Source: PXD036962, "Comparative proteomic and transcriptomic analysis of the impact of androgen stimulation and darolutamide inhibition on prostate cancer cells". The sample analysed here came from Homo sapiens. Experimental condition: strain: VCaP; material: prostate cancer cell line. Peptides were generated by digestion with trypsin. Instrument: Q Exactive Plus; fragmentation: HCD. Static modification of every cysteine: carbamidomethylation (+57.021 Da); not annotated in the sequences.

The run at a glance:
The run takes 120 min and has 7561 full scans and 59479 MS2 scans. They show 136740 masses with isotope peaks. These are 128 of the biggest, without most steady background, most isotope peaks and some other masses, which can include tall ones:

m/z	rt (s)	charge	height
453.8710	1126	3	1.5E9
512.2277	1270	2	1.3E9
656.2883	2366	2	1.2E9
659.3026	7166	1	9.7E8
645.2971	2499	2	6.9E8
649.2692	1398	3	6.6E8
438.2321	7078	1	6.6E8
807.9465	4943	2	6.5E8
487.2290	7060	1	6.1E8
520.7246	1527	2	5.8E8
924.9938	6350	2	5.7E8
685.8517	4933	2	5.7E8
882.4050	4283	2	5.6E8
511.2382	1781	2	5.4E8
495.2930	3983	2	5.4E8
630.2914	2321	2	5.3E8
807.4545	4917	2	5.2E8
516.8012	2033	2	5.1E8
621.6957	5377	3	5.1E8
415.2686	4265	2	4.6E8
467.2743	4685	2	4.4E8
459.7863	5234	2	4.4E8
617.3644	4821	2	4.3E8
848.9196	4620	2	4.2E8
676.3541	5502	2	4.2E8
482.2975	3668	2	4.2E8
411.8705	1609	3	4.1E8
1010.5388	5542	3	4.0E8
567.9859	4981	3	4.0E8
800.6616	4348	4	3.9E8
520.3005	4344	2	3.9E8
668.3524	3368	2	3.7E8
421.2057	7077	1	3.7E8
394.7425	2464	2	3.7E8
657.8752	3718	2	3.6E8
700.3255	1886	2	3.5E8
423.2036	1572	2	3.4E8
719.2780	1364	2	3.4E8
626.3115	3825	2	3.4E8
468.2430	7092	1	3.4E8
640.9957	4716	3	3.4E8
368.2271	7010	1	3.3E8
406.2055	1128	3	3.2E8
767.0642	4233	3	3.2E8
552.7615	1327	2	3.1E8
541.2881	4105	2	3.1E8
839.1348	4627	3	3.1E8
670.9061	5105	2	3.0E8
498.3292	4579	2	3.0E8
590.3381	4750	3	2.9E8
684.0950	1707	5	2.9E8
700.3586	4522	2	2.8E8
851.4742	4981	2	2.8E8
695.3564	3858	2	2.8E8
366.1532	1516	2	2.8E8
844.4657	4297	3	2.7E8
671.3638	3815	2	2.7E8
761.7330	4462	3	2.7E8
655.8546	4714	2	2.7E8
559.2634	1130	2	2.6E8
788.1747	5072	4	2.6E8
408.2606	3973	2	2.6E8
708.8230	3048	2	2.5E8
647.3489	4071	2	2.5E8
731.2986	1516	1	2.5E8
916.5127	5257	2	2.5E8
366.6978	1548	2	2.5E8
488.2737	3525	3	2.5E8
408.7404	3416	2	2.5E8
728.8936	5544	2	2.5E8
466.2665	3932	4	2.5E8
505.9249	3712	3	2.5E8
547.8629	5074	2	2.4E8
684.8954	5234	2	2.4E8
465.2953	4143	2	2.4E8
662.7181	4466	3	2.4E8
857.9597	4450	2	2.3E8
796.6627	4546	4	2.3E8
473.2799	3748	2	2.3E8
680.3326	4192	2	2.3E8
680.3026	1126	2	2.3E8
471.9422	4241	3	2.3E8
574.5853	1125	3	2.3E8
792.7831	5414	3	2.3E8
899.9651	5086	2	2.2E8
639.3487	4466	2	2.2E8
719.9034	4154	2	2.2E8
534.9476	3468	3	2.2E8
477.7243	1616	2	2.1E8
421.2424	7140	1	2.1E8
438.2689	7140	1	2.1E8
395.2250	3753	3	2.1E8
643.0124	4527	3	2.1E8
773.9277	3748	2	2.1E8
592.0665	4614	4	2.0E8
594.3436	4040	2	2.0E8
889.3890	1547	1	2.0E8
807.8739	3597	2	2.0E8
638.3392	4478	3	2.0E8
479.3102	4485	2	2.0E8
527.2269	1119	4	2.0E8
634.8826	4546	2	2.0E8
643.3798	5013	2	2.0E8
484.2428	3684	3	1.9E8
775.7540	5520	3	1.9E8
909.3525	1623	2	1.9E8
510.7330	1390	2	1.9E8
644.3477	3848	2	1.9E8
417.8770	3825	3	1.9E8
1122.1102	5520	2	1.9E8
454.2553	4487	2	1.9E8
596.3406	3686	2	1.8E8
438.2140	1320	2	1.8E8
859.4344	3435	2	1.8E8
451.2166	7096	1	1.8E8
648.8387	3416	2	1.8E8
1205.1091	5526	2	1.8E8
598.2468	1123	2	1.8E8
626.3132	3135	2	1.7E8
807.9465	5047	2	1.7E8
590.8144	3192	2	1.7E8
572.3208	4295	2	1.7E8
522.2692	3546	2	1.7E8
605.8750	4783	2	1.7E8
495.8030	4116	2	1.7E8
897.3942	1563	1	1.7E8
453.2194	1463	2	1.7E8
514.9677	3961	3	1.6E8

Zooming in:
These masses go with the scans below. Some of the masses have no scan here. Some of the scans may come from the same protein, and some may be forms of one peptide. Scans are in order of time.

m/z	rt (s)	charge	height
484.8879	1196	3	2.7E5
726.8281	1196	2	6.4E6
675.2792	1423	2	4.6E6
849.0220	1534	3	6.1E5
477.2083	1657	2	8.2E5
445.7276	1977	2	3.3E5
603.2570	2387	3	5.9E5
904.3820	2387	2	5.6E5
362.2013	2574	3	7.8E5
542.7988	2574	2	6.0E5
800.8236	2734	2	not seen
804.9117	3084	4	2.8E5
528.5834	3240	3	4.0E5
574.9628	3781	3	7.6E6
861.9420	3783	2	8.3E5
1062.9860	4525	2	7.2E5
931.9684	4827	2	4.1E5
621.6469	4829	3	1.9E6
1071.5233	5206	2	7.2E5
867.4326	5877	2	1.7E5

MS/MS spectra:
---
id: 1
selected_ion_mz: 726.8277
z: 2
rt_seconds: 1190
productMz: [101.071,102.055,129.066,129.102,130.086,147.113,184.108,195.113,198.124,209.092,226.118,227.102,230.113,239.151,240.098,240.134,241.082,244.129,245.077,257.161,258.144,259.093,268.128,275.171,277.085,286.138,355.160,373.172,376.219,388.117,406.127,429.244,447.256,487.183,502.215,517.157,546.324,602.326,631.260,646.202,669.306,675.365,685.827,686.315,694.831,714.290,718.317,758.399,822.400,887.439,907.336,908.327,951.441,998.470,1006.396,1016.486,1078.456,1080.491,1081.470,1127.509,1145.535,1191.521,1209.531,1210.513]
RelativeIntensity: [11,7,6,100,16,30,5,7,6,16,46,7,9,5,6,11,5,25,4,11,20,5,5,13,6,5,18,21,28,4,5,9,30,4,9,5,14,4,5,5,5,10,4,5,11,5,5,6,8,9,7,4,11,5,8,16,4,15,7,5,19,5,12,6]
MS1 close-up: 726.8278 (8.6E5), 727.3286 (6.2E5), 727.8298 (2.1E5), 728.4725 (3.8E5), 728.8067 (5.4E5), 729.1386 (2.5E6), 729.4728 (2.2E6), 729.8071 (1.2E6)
Best candidate: DKEEEM[Oxidation]EVATQK 0.99
Annotated peaks: 101.071 = Imm-Q; 102.055 = Imm-E; 129.102 = y1-18; 130.086 = y1-17; 147.113 = y1; 226.118 = b2-18; 227.102 = b2-17; 230.113 = int. TQ; 241.082 = int. EE-18; 244.129 = b2; 257.161 = y2-18; 258.144 = y2-17; 259.093 = int. EE; 275.171 = y2; 277.085 = int. EM[Oxidation]; 355.160 = b3-18; 373.172 = b3; 376.219 = y3; 388.117 = int. EEM[Oxidation]-18; 406.127 = int. EEM[Oxidation]; 429.244 = y4-18; 447.256 = y4; 502.215 = b4; 546.324 = y5; 631.260 = b5; 669.306 = y11^2; 675.365 = y6; 694.831 = precursor-64^2; 714.290 = b6-64; 718.317 = precursor-17^2; 758.399 = y7-64; 822.400 = y7; 907.336 = b7; 951.441 = y8; 1006.396 = b8; 1016.486 = y9-64; 1080.491 = y9; 1145.535 = y10-64; 1191.521 = y10-18; 1209.531 = y10

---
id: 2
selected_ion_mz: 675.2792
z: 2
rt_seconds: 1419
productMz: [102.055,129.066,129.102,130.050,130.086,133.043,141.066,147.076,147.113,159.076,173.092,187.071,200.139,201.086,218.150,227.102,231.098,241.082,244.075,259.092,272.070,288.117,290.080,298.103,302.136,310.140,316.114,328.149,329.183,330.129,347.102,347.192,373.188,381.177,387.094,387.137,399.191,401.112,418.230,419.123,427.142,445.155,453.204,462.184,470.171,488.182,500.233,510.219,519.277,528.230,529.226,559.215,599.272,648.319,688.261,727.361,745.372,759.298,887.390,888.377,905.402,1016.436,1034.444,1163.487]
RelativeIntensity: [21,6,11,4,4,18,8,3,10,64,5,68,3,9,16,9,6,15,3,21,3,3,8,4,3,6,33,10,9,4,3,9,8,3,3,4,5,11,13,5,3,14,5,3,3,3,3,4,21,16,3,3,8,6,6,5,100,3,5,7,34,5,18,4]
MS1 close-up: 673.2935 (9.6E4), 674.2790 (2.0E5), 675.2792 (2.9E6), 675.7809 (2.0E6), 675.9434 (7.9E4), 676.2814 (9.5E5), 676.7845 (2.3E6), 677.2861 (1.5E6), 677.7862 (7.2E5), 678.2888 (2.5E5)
Best candidate: DAEECPETAEAK 0.99
Annotated peaks: 102.055 = Imm-E; 129.102 = y1-18; 130.086 = y1-17; 133.043 = Imm-C(cam); 147.113 = y1; 159.076 = a2; 173.092 = int. TA; 187.071 = b2; 200.139 = y2-18; 201.086 = int. AE; 218.150 = y2; 227.102 = int. PE; 231.098 = int. ET; 241.082 = int. EE-18; 259.092 = int. EE; 272.070 = int. EC-18; 288.117 = a3; 290.080 = int. EC; 298.103 = b3-18; 302.136 = int. ETA; 310.140 = int. PET-18; 316.114 = b3; 328.149 = int. PET; 329.183 = y3-18; 330.129 = int. AEE; 347.192 = y3; 373.188 = y7^2; 401.112 = int. EEC-18; 418.230 = y4; 419.123 = int. EEC; 427.142 = b4-18; 445.155 = b4; 453.204 = y8^2; 488.182 = int. CPET; 519.277 = y5; 528.230 = int. PETAE; 648.319 = y6; 727.361 = y7-18; 745.372 = y7; 887.390 = y8-18; 888.377 = y8-17; 905.402 = y8; 1016.436 = y9-18; 1034.444 = y9; 1163.487 = y10

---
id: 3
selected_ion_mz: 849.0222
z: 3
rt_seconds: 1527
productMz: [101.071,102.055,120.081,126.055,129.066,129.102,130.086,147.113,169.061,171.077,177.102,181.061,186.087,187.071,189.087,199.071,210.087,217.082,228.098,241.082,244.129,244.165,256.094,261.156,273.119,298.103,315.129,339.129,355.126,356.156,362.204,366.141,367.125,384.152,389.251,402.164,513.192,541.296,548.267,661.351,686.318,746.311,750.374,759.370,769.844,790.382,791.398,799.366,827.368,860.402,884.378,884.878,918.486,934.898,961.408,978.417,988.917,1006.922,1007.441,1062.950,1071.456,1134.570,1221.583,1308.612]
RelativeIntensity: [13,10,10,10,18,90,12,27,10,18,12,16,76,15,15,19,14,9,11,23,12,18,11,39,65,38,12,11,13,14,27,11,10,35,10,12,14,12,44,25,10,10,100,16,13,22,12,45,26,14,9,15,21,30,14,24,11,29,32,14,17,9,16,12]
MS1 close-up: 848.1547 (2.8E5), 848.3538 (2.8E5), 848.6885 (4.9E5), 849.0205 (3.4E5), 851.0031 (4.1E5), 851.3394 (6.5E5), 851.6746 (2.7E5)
Best candidate: ESGQEGSTDNDDSSSEKELGETNK isolated at M+2 0.99
Annotated peaks: 101.071 = Imm-Q; 102.055 = a1; 129.102 = y1-18; 130.086 = y1-17; 147.113 = y1; 189.087 = a2; 199.071 = b2-18; 217.082 = b2; 244.129 = y2-17; 256.094 = b3-18; 261.156 = y2; 273.119 = int. SGQ; 315.129 = int. GQE; 362.204 = y3; 384.152 = b4-18; 402.164 = b4; 513.192 = b5-18; 548.267 = y5; 661.351 = y6; 769.844 = y14^2; 790.382 = y7; 884.378 = y16^2; 884.878 = y16^2 M+1; 918.486 = y8; 934.898 = y17^2; 978.417 = y18^2; 1006.922 = y19^2; 1062.950 = y20-17^2; 1071.456 = y20^2; 1134.570 = y10; 1221.583 = y11; 1308.612 = y12

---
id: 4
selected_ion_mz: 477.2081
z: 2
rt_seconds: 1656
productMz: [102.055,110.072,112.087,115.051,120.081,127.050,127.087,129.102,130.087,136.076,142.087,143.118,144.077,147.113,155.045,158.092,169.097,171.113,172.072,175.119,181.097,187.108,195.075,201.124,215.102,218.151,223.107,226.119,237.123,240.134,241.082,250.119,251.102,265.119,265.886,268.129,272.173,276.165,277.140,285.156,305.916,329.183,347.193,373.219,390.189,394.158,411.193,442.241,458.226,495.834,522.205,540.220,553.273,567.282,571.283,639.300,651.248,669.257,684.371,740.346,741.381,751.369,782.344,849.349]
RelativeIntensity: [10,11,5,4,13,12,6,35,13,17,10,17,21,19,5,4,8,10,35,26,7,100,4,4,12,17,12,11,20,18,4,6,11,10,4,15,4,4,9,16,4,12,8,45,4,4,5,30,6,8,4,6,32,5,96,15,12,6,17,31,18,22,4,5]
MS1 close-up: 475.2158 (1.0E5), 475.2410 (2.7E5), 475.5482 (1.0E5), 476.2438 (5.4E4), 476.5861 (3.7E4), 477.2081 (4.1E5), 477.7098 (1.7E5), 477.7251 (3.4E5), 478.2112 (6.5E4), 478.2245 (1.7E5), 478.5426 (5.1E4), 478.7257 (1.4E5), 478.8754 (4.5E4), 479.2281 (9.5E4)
Best candidate: NGLES[Phospho]PTR 0.99
Annotated peaks: 102.055 = Imm-E; 112.087 = Imm-R-17; 144.077 = a2; 155.045 = b2-17; 158.092 = y1-17; 172.072 = b2; 175.119 = y1; 268.129 = b3-17; 276.165 = y2; 285.156 = b3; 373.219 = y3; 442.241 = y4-98; 522.205 = y4-18; 540.220 = y4; 571.283 = y5-98; 651.248 = y5-18; 669.257 = y5; 684.371 = y6-98; 741.381 = y7-98; 782.344 = y6

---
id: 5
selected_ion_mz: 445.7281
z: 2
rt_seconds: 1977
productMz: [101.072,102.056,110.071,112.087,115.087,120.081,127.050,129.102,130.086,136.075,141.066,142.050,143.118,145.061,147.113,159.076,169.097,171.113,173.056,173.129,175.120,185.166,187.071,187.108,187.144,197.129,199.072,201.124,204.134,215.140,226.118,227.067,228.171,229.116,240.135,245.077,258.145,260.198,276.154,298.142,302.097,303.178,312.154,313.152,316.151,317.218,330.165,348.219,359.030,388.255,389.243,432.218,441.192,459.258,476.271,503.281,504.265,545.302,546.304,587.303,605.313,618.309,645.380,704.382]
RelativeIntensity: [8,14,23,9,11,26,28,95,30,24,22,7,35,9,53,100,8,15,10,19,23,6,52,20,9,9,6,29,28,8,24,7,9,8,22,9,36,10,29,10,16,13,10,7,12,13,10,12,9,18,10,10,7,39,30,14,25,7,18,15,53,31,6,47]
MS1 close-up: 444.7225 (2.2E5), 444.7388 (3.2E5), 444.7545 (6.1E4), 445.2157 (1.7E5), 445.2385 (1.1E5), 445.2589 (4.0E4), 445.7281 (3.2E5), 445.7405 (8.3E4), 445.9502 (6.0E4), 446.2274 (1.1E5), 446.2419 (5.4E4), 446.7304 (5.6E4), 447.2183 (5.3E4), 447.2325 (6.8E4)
Best candidate: DAVESIEK 0.99
Annotated peaks: 102.056 = Imm-E; 129.102 = y1-18; 130.086 = y1-17; 147.113 = y1; 159.076 = a2; 187.071 = b2; 258.145 = a3; 276.154 = y2; 298.142 = int. VES-18; 312.154 = int. ESI-18; 316.151 = int. VES; 330.165 = int. ESI; 389.243 = y3; 476.271 = y4; 587.303 = y5-18; 605.313 = y5; 704.382 = y6

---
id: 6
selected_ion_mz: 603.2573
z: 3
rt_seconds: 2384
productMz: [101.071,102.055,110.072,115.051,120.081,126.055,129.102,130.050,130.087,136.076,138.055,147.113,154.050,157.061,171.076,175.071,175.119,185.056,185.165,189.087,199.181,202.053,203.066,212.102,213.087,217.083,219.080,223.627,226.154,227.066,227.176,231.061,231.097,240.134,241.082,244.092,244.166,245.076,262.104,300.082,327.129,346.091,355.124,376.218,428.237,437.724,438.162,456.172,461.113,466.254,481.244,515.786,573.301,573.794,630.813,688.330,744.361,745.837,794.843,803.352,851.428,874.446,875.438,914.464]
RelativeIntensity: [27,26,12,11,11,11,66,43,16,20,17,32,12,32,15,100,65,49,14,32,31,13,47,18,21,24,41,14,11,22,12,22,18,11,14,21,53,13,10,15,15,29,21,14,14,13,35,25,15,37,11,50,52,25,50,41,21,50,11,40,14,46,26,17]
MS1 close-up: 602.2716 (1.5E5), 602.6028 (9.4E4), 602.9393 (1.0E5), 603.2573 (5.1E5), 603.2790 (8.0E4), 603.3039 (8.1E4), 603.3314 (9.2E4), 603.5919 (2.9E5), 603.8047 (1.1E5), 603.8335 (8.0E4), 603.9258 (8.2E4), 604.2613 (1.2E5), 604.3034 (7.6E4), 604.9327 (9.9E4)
Best candidate: DSDDDDDVAVTVDRDR 0.99
Annotated peaks: 175.071 = a2; 175.119 = y1; 185.056 = b2-18; 203.066 = b2; 223.627 = y3^2; 300.082 = b3-18; 346.091 = int. DDD; 428.237 = y3-18; 461.113 = int. DDDD; 466.254 = y8^2; 515.786 = y9^2; 573.301 = y10^2; 630.813 = y11^2; 688.330 = y12^2; 744.361 = y6-17; 745.837 = y13^2; 794.843 = y14-17^2; 803.352 = y14^2; 914.464 = y8-17

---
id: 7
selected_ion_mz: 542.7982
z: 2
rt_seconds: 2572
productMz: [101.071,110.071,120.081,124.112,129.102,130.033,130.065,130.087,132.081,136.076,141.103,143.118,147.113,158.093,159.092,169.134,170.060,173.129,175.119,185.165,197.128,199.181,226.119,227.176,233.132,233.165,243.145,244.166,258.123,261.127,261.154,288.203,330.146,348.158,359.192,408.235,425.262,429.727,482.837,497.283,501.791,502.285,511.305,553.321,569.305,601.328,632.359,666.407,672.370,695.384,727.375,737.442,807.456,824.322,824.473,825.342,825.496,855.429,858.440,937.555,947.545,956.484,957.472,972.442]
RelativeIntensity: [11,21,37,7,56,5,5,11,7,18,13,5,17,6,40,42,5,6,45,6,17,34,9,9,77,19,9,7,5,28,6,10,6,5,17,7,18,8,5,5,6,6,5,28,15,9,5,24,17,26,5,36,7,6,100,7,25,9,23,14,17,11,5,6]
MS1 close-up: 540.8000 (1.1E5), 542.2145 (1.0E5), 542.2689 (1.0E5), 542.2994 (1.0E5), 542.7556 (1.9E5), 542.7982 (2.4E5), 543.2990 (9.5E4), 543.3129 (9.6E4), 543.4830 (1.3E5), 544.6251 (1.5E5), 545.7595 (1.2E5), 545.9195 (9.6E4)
Best candidate: M[Oxidation]LSALQHLR 0.99
Annotated peaks: 101.071 = Imm-Q; 110.071 = Imm-H; 158.093 = y1-17; 175.119 = y1; 197.128 = b2-64; 233.132 = a2; 261.127 = b2; 288.203 = y2; 330.146 = b3-18; 348.158 = b3; 408.235 = y3-17; 425.262 = y3; 553.321 = y4; 666.407 = y5; 737.442 = y6; 824.473 = y7; 937.555 = y8

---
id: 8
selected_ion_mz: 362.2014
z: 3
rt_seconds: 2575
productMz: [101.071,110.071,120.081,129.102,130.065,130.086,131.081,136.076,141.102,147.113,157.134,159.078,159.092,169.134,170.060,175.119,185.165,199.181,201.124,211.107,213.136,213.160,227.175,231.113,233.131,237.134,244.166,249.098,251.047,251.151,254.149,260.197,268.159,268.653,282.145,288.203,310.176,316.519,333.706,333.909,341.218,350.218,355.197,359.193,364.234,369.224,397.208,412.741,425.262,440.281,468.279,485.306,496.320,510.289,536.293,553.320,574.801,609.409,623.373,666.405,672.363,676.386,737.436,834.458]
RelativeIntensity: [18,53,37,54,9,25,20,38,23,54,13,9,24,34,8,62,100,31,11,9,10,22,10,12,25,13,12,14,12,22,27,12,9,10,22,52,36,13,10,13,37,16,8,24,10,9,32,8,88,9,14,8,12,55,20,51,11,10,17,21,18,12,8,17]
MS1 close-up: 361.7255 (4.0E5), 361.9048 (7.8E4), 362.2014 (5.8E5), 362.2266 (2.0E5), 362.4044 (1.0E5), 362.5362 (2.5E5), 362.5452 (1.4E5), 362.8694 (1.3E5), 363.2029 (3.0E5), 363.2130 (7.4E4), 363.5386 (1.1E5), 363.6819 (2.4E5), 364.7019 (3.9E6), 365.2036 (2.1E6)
Same neutral mass as scan 7, in a different charge state and at about the same time. Recurring here: that scan's y1, y2, y3, y4, y5 and y6.
Best candidate: M[Oxidation]LSALQHLR 0.99
Annotated peaks: 101.071 = Imm-Q; 110.071 = Imm-H; 175.119 = y1; 213.136 = y3^2; 233.131 = a2; 268.653 = y4-17^2; 288.203 = y2; 333.706 = y5^2; 355.197 = b4-64; 369.224 = y6^2; 412.741 = y7^2; 425.262 = y3; 468.279 = b5-64; 536.293 = y4-17; 553.320 = y4; 666.405 = y5; 737.436 = y6

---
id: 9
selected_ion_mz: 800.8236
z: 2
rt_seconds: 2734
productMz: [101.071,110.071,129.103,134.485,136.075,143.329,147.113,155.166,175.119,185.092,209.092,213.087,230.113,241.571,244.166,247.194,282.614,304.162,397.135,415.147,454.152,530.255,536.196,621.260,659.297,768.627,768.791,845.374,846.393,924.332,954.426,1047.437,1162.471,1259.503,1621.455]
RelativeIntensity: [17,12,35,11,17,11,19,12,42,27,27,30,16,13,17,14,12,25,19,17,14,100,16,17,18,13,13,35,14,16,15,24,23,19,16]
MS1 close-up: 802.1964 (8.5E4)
Best candidate: EPDPDSDWEPEER 0.99
Annotated peaks: 175.119 = y1; 185.092 = int. PD-28; 209.092 = b2-18; 213.087 = int. PD; 304.162 = y2; 415.147 = int. DPDS; 530.255 = y4; 536.196 = b5-18; 621.260 = y10-18^2; 659.297 = y5; 845.374 = y6; 924.332 = b8-18; 1047.437 = y8; 1162.471 = y9; 1259.503 = y10

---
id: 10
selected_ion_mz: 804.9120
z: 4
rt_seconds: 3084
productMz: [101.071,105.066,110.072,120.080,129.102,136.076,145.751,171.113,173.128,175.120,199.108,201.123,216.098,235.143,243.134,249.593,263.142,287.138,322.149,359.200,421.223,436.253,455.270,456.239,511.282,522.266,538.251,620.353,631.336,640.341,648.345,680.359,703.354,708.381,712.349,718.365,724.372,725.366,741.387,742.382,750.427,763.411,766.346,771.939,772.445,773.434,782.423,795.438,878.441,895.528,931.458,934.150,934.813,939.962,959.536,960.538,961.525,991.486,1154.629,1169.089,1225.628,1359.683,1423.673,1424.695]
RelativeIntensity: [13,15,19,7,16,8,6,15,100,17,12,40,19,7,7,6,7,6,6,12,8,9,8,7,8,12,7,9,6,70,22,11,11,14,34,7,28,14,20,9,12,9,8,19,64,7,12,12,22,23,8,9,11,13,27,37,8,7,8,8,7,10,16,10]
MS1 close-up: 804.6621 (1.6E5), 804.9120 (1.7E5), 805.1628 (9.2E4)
Best candidate: SLSQGTQLPSHVTPTTGVPTM[Oxidation]SLHTPPSPSR isolated at M+2 0.90
Annotated peaks: 101.071 = Imm-Q; 110.072 = Imm-H; 171.113 = int. TP-28; 173.128 = a2; 175.120 = y1; 199.108 = int. TP; 201.123 = b2; 216.098 = int. SQ; 263.142 = y5-18^2; 322.149 = int. PSH; 359.200 = y3; 522.266 = int. PSHVT; 640.341 = y6; 703.354 = y13-18^2; 712.349 = y13^2; 724.372 = y7-17; 741.387 = y7; 878.441 = y8; 931.458 = y18-17^2; 939.962 = y18^2; 1169.089 = b23^2; 1423.673 = y13

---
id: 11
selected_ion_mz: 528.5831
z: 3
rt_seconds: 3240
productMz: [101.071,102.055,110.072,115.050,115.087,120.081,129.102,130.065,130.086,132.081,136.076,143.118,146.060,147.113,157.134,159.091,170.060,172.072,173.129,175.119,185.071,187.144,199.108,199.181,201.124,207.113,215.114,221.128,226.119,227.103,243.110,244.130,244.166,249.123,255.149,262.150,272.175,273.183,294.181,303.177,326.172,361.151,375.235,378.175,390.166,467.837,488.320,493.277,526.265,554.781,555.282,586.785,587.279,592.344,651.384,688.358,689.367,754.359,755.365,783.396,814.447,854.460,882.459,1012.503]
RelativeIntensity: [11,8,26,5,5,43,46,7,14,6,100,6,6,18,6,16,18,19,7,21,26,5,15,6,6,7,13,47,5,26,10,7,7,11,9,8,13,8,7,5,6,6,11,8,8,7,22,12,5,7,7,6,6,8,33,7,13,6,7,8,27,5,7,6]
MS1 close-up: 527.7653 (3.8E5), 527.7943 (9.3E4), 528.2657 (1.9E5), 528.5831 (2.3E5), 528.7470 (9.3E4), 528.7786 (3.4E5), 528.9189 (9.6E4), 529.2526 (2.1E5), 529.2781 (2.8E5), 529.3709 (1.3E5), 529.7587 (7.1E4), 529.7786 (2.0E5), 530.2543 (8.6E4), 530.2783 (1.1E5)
Best candidate: TFYPEVLM[Oxidation]M[Oxidation]HQR 0.90
Annotated peaks: 101.071 = Imm-Q; 102.055 = Imm-E; 110.072 = Imm-H; 120.081 = Imm-F; 136.076 = Imm-Y; 175.119 = y1; 221.128 = a2; 249.123 = b2; 303.177 = y2; 326.172 = int. PEV; 390.166 = int. YPE; 554.781 = y9-64^2; 555.282 = y9-64^2 M+1; 586.785 = y9^2; 783.396 = y6-64; 882.459 = y7-64

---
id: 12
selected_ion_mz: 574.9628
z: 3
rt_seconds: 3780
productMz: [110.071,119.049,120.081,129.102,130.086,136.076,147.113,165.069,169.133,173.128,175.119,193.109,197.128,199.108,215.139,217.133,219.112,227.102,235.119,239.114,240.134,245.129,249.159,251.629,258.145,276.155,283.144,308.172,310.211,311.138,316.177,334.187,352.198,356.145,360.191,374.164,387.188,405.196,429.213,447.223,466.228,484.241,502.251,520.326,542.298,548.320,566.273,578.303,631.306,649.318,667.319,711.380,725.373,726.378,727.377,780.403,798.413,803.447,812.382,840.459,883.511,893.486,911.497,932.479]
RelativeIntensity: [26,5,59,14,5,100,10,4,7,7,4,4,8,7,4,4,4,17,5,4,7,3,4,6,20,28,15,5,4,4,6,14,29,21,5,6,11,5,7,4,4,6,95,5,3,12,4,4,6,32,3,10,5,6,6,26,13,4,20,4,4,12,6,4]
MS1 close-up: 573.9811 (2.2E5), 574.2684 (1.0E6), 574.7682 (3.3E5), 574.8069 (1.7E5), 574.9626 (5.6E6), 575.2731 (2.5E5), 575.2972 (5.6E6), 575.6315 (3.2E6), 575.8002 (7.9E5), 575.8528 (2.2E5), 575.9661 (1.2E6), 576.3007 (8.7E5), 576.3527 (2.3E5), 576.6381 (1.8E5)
Best candidate: ITHPVYSLYFPEEK 0.99
Annotated peaks: 110.071 = Imm-H; 120.081 = Imm-F; 129.102 = y1-18; 130.086 = y1-17; 136.076 = Imm-Y; 147.113 = y1; 197.128 = b2-18; 199.108 = int. PE-28; 215.139 = b2; 217.133 = int. FP-28; 227.102 = int. PE; 235.119 = int. HP; 239.114 = int. TH; 245.129 = int. FP; 251.629 = y4^2; 258.145 = y2-18; 276.155 = y2; 283.144 = int. YF-28; 311.138 = int. YF; 334.187 = b3-18; 352.198 = b3; 356.145 = int. PEE; 360.191 = int. PVY; 387.188 = y3-18; 405.196 = y3; 447.223 = int. PVYS; 484.241 = y4-18; 502.251 = y4; 520.326 = a5; 548.320 = b5; 631.306 = y5-18; 649.318 = y5; 711.380 = b6; 780.403 = b7-18; 798.413 = b7; 812.382 = y6; 893.486 = b8-18; 911.497 = b8

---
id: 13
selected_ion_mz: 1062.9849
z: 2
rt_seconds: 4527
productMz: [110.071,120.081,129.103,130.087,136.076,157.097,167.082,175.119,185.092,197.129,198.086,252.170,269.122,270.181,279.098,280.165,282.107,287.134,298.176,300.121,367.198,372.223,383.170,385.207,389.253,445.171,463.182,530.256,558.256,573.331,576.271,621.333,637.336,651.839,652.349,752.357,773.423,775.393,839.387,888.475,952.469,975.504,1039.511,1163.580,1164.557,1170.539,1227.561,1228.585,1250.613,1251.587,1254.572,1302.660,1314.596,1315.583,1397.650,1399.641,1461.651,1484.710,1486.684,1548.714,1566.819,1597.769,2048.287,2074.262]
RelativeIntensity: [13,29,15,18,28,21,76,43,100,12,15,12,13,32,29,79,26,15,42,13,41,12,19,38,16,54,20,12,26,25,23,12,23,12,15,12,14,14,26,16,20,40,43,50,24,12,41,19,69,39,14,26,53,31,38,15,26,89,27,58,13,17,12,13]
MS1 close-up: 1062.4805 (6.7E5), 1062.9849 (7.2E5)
Best candidate: YDPSISFSGMSLSDTM[Oxidation]TLR isolated at M+1 0.99
Annotated peaks: 120.081 = Imm-F; 136.076 = Imm-Y; 175.119 = y1; 279.098 = b2; 280.165 = int. PSI-18; 282.107 = int. DPS-18; 298.176 = int. PSI; 300.121 = int. DPS; 372.223 = y3-17; 385.207 = int. PSIS; 389.253 = y3; 445.171 = b4-18; 463.182 = b4; 558.256 = b5-18; 576.271 = b5; 637.336 = y5; 752.357 = y6; 775.393 = y7-64; 839.387 = y7; 888.475 = y8-64; 952.469 = y8; 975.504 = y9-64; 1039.511 = y9; 1163.580 = y11-64; 1170.539 = y10; 1227.561 = y11; 1314.596 = y12; 1461.651 = y13; 1484.710 = y14-64; 1548.714 = y14

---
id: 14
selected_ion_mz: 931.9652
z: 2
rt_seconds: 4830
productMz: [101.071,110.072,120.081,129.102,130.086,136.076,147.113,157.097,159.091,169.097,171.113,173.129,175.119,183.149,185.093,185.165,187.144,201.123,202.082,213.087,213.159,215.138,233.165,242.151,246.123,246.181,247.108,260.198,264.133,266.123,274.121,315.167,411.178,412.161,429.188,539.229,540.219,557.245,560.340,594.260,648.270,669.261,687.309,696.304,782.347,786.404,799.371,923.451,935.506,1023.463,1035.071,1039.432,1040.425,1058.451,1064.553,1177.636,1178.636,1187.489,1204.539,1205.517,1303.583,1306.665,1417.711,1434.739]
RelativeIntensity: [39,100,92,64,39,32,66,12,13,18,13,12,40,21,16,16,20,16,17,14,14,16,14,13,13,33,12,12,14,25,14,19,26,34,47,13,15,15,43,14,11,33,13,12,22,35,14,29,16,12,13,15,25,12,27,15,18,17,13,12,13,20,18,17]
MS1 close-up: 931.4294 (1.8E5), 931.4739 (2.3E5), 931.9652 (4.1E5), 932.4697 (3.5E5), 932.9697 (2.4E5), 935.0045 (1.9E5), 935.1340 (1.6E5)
Best candidate: QYHQEIEEFVSNLVK 0.99
Annotated peaks: 101.071 = a1; 110.072 = Imm-H; 120.081 = Imm-F; 129.102 = y1-18; 130.086 = y1-17; 136.076 = Imm-Y; 147.113 = y1; 185.165 = int. LV-28; 202.082 = int. SN; 213.159 = int. LV; 246.181 = y2; 264.133 = a2; 266.123 = int. HQ; 274.121 = b2-18; 315.167 = int. SNL; 411.178 = b3-18; 412.161 = b3-17; 429.188 = b3; 539.229 = b4-18; 540.219 = b4-17; 557.245 = b4; 560.340 = y5; 594.260 = b9-17^2; 669.261 = b5-17; 687.309 = b11-17^2; 782.347 = b6-17; 786.404 = y13^2; 799.371 = b6; 923.451 = precursor-17^2; 935.506 = y8; 1039.432 = b8-18; 1040.425 = b8-17; 1064.553 = y9; 1177.636 = y10; 1178.636 = y10 M+1; 1187.489 = b9-17; 1204.539 = b9; 1303.583 = b10; 1306.665 = y11; 1417.711 = y12-17; 1434.739 = y12

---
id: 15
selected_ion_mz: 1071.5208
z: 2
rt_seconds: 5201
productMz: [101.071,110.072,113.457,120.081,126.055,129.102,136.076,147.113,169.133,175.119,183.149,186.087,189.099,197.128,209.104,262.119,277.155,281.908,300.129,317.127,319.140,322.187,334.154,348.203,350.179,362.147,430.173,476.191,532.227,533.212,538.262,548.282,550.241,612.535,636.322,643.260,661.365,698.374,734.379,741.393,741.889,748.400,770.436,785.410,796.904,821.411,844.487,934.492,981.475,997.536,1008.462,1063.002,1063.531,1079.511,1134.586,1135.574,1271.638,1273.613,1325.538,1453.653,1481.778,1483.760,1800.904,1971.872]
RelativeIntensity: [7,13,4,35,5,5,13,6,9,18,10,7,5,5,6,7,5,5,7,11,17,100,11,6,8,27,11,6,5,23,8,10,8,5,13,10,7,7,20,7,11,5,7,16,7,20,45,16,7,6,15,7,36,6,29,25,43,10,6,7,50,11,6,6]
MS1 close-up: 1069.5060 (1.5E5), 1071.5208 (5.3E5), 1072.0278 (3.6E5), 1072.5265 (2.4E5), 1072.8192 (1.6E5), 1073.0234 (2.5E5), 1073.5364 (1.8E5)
Best candidate: [Formyl]-WFNGQPIHAELSPVTDFR 0.90
Annotated peaks: 101.071 = Imm-Q; 110.072 = Imm-H; 120.081 = Imm-F; 169.133 = int. PV-28; 175.119 = y1; 186.087 = int. GQ; 197.128 = int. PV; 209.104 = int. HA; 262.119 = int. FN; 300.129 = int. NGQ; 319.140 = int. FNG; 322.187 = y2; 334.154 = a2; 348.203 = int. PIH; 362.147 = b2; 476.191 = b3; 533.212 = b4; 538.262 = y4; 548.282 = int. PIHAE; 636.322 = y11^2; 643.260 = b5-18; 661.365 = int. PIHAEL; 734.379 = y6; 741.393 = y13^2; 741.889 = y13^2 M+1; 796.904 = y14-17^2; 821.411 = y7; 934.492 = y8; 1008.462 = b8; 1063.002 = precursor-17^2; 1063.531 = y9; 1079.511 = b9; 1134.586 = y10; 1271.638 = y11; 1481.778 = y13

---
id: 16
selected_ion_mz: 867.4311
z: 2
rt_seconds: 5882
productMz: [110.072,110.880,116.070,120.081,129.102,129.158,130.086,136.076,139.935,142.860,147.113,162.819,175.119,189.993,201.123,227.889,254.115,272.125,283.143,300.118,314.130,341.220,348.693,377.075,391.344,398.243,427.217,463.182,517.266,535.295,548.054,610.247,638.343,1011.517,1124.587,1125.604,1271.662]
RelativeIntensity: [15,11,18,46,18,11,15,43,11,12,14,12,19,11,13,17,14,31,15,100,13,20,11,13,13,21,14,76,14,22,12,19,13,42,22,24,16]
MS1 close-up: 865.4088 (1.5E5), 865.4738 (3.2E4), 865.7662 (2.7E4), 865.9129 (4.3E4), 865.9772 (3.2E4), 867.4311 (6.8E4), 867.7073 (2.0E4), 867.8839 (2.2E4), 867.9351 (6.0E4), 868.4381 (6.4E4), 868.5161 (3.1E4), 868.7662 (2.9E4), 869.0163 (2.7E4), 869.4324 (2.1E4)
Best candidate: [Formyl]-DGVYFLYEALHGPPK 0.80
Annotated peaks: 110.072 = Imm-H; 120.081 = Imm-F; 129.102 = y1-18; 130.086 = y1-17; 136.076 = Imm-Y; 147.113 = y1; 272.125 = a3; 300.118 = b3; 341.220 = y3; 398.243 = y4; 463.182 = b4; 535.295 = y5; 610.247 = b5; 1011.517 = y9; 1271.662 = y11

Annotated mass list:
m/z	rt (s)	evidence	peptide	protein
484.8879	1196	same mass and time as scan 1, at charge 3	DKEEEM[Oxidation]EVATQK	CDC42BPB
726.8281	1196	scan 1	DKEEEM[Oxidation]EVATQK	CDC42BPB
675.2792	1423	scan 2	DAEECPETAEAK	PPP6R3
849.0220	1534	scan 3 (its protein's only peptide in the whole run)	ESGQEGSTDNDDSSSEKELGETNK isolated at M+2	ZNF217 (rests on one peptide)
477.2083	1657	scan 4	NGLES[Phospho]PTR	CRYBG1
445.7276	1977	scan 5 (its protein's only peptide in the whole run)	DAVESIEK	EDEM2 (rests on one peptide)
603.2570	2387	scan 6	DSDDDDDVAVTVDRDR	STX1A
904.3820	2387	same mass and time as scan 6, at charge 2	DSDDDDDVAVTVDRDR	STX1A
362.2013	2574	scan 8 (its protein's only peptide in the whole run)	M[Oxidation]LSALQHLR	FBXL18 (rests on one peptide)
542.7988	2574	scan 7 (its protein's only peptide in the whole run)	M[Oxidation]LSALQHLR	FBXL18 (rests on one peptide)
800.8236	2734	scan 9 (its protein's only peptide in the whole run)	EPDPDSDWEPEER	NGRN (rests on one peptide)
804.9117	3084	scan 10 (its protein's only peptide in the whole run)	SLSQGTQLPSHVTPTTGVPTM[Oxidation]SLHTPPSPSR isolated at M+2	CNOT2 (rests on one peptide)
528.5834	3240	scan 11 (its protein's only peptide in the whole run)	TFYPEVLM[Oxidation]M[Oxidation]HQR	ZNF217 (rests on one peptide)
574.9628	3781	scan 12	ITHPVYSLYFPEEK	SEC63
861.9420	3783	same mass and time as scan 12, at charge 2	ITHPVYSLYFPEEK	SEC63
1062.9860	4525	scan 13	YDPSISFSGMSLSDTM[Oxidation]TLR isolated at M+1	CRYBG1
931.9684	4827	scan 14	QYHQEIEEFVSNLVK	ZCCHC8
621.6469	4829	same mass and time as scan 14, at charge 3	QYHQEIEEFVSNLVK	ZCCHC8
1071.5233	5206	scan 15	[Formyl]-WFNGQPIHAELSPVTDFR	U2AF1
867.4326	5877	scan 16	[Formyl]-DGVYFLYEALHGPPK (uncertain)	ADSS2, if the peptide is right

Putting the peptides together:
- Scans 3 and 11: 2 peptides of Zinc finger protein 217 (ZNF217, O75362). These scans cover residues 315-338 and 719-730 of its 1048 residues.
- Scans 4 and 13: 2 peptides of Beta/gamma crystallin domain-containing protein 1 (CRYBG1, Q9Y4K1). These scans cover residues 136-143 and 1400-1418 of its 2131 residues.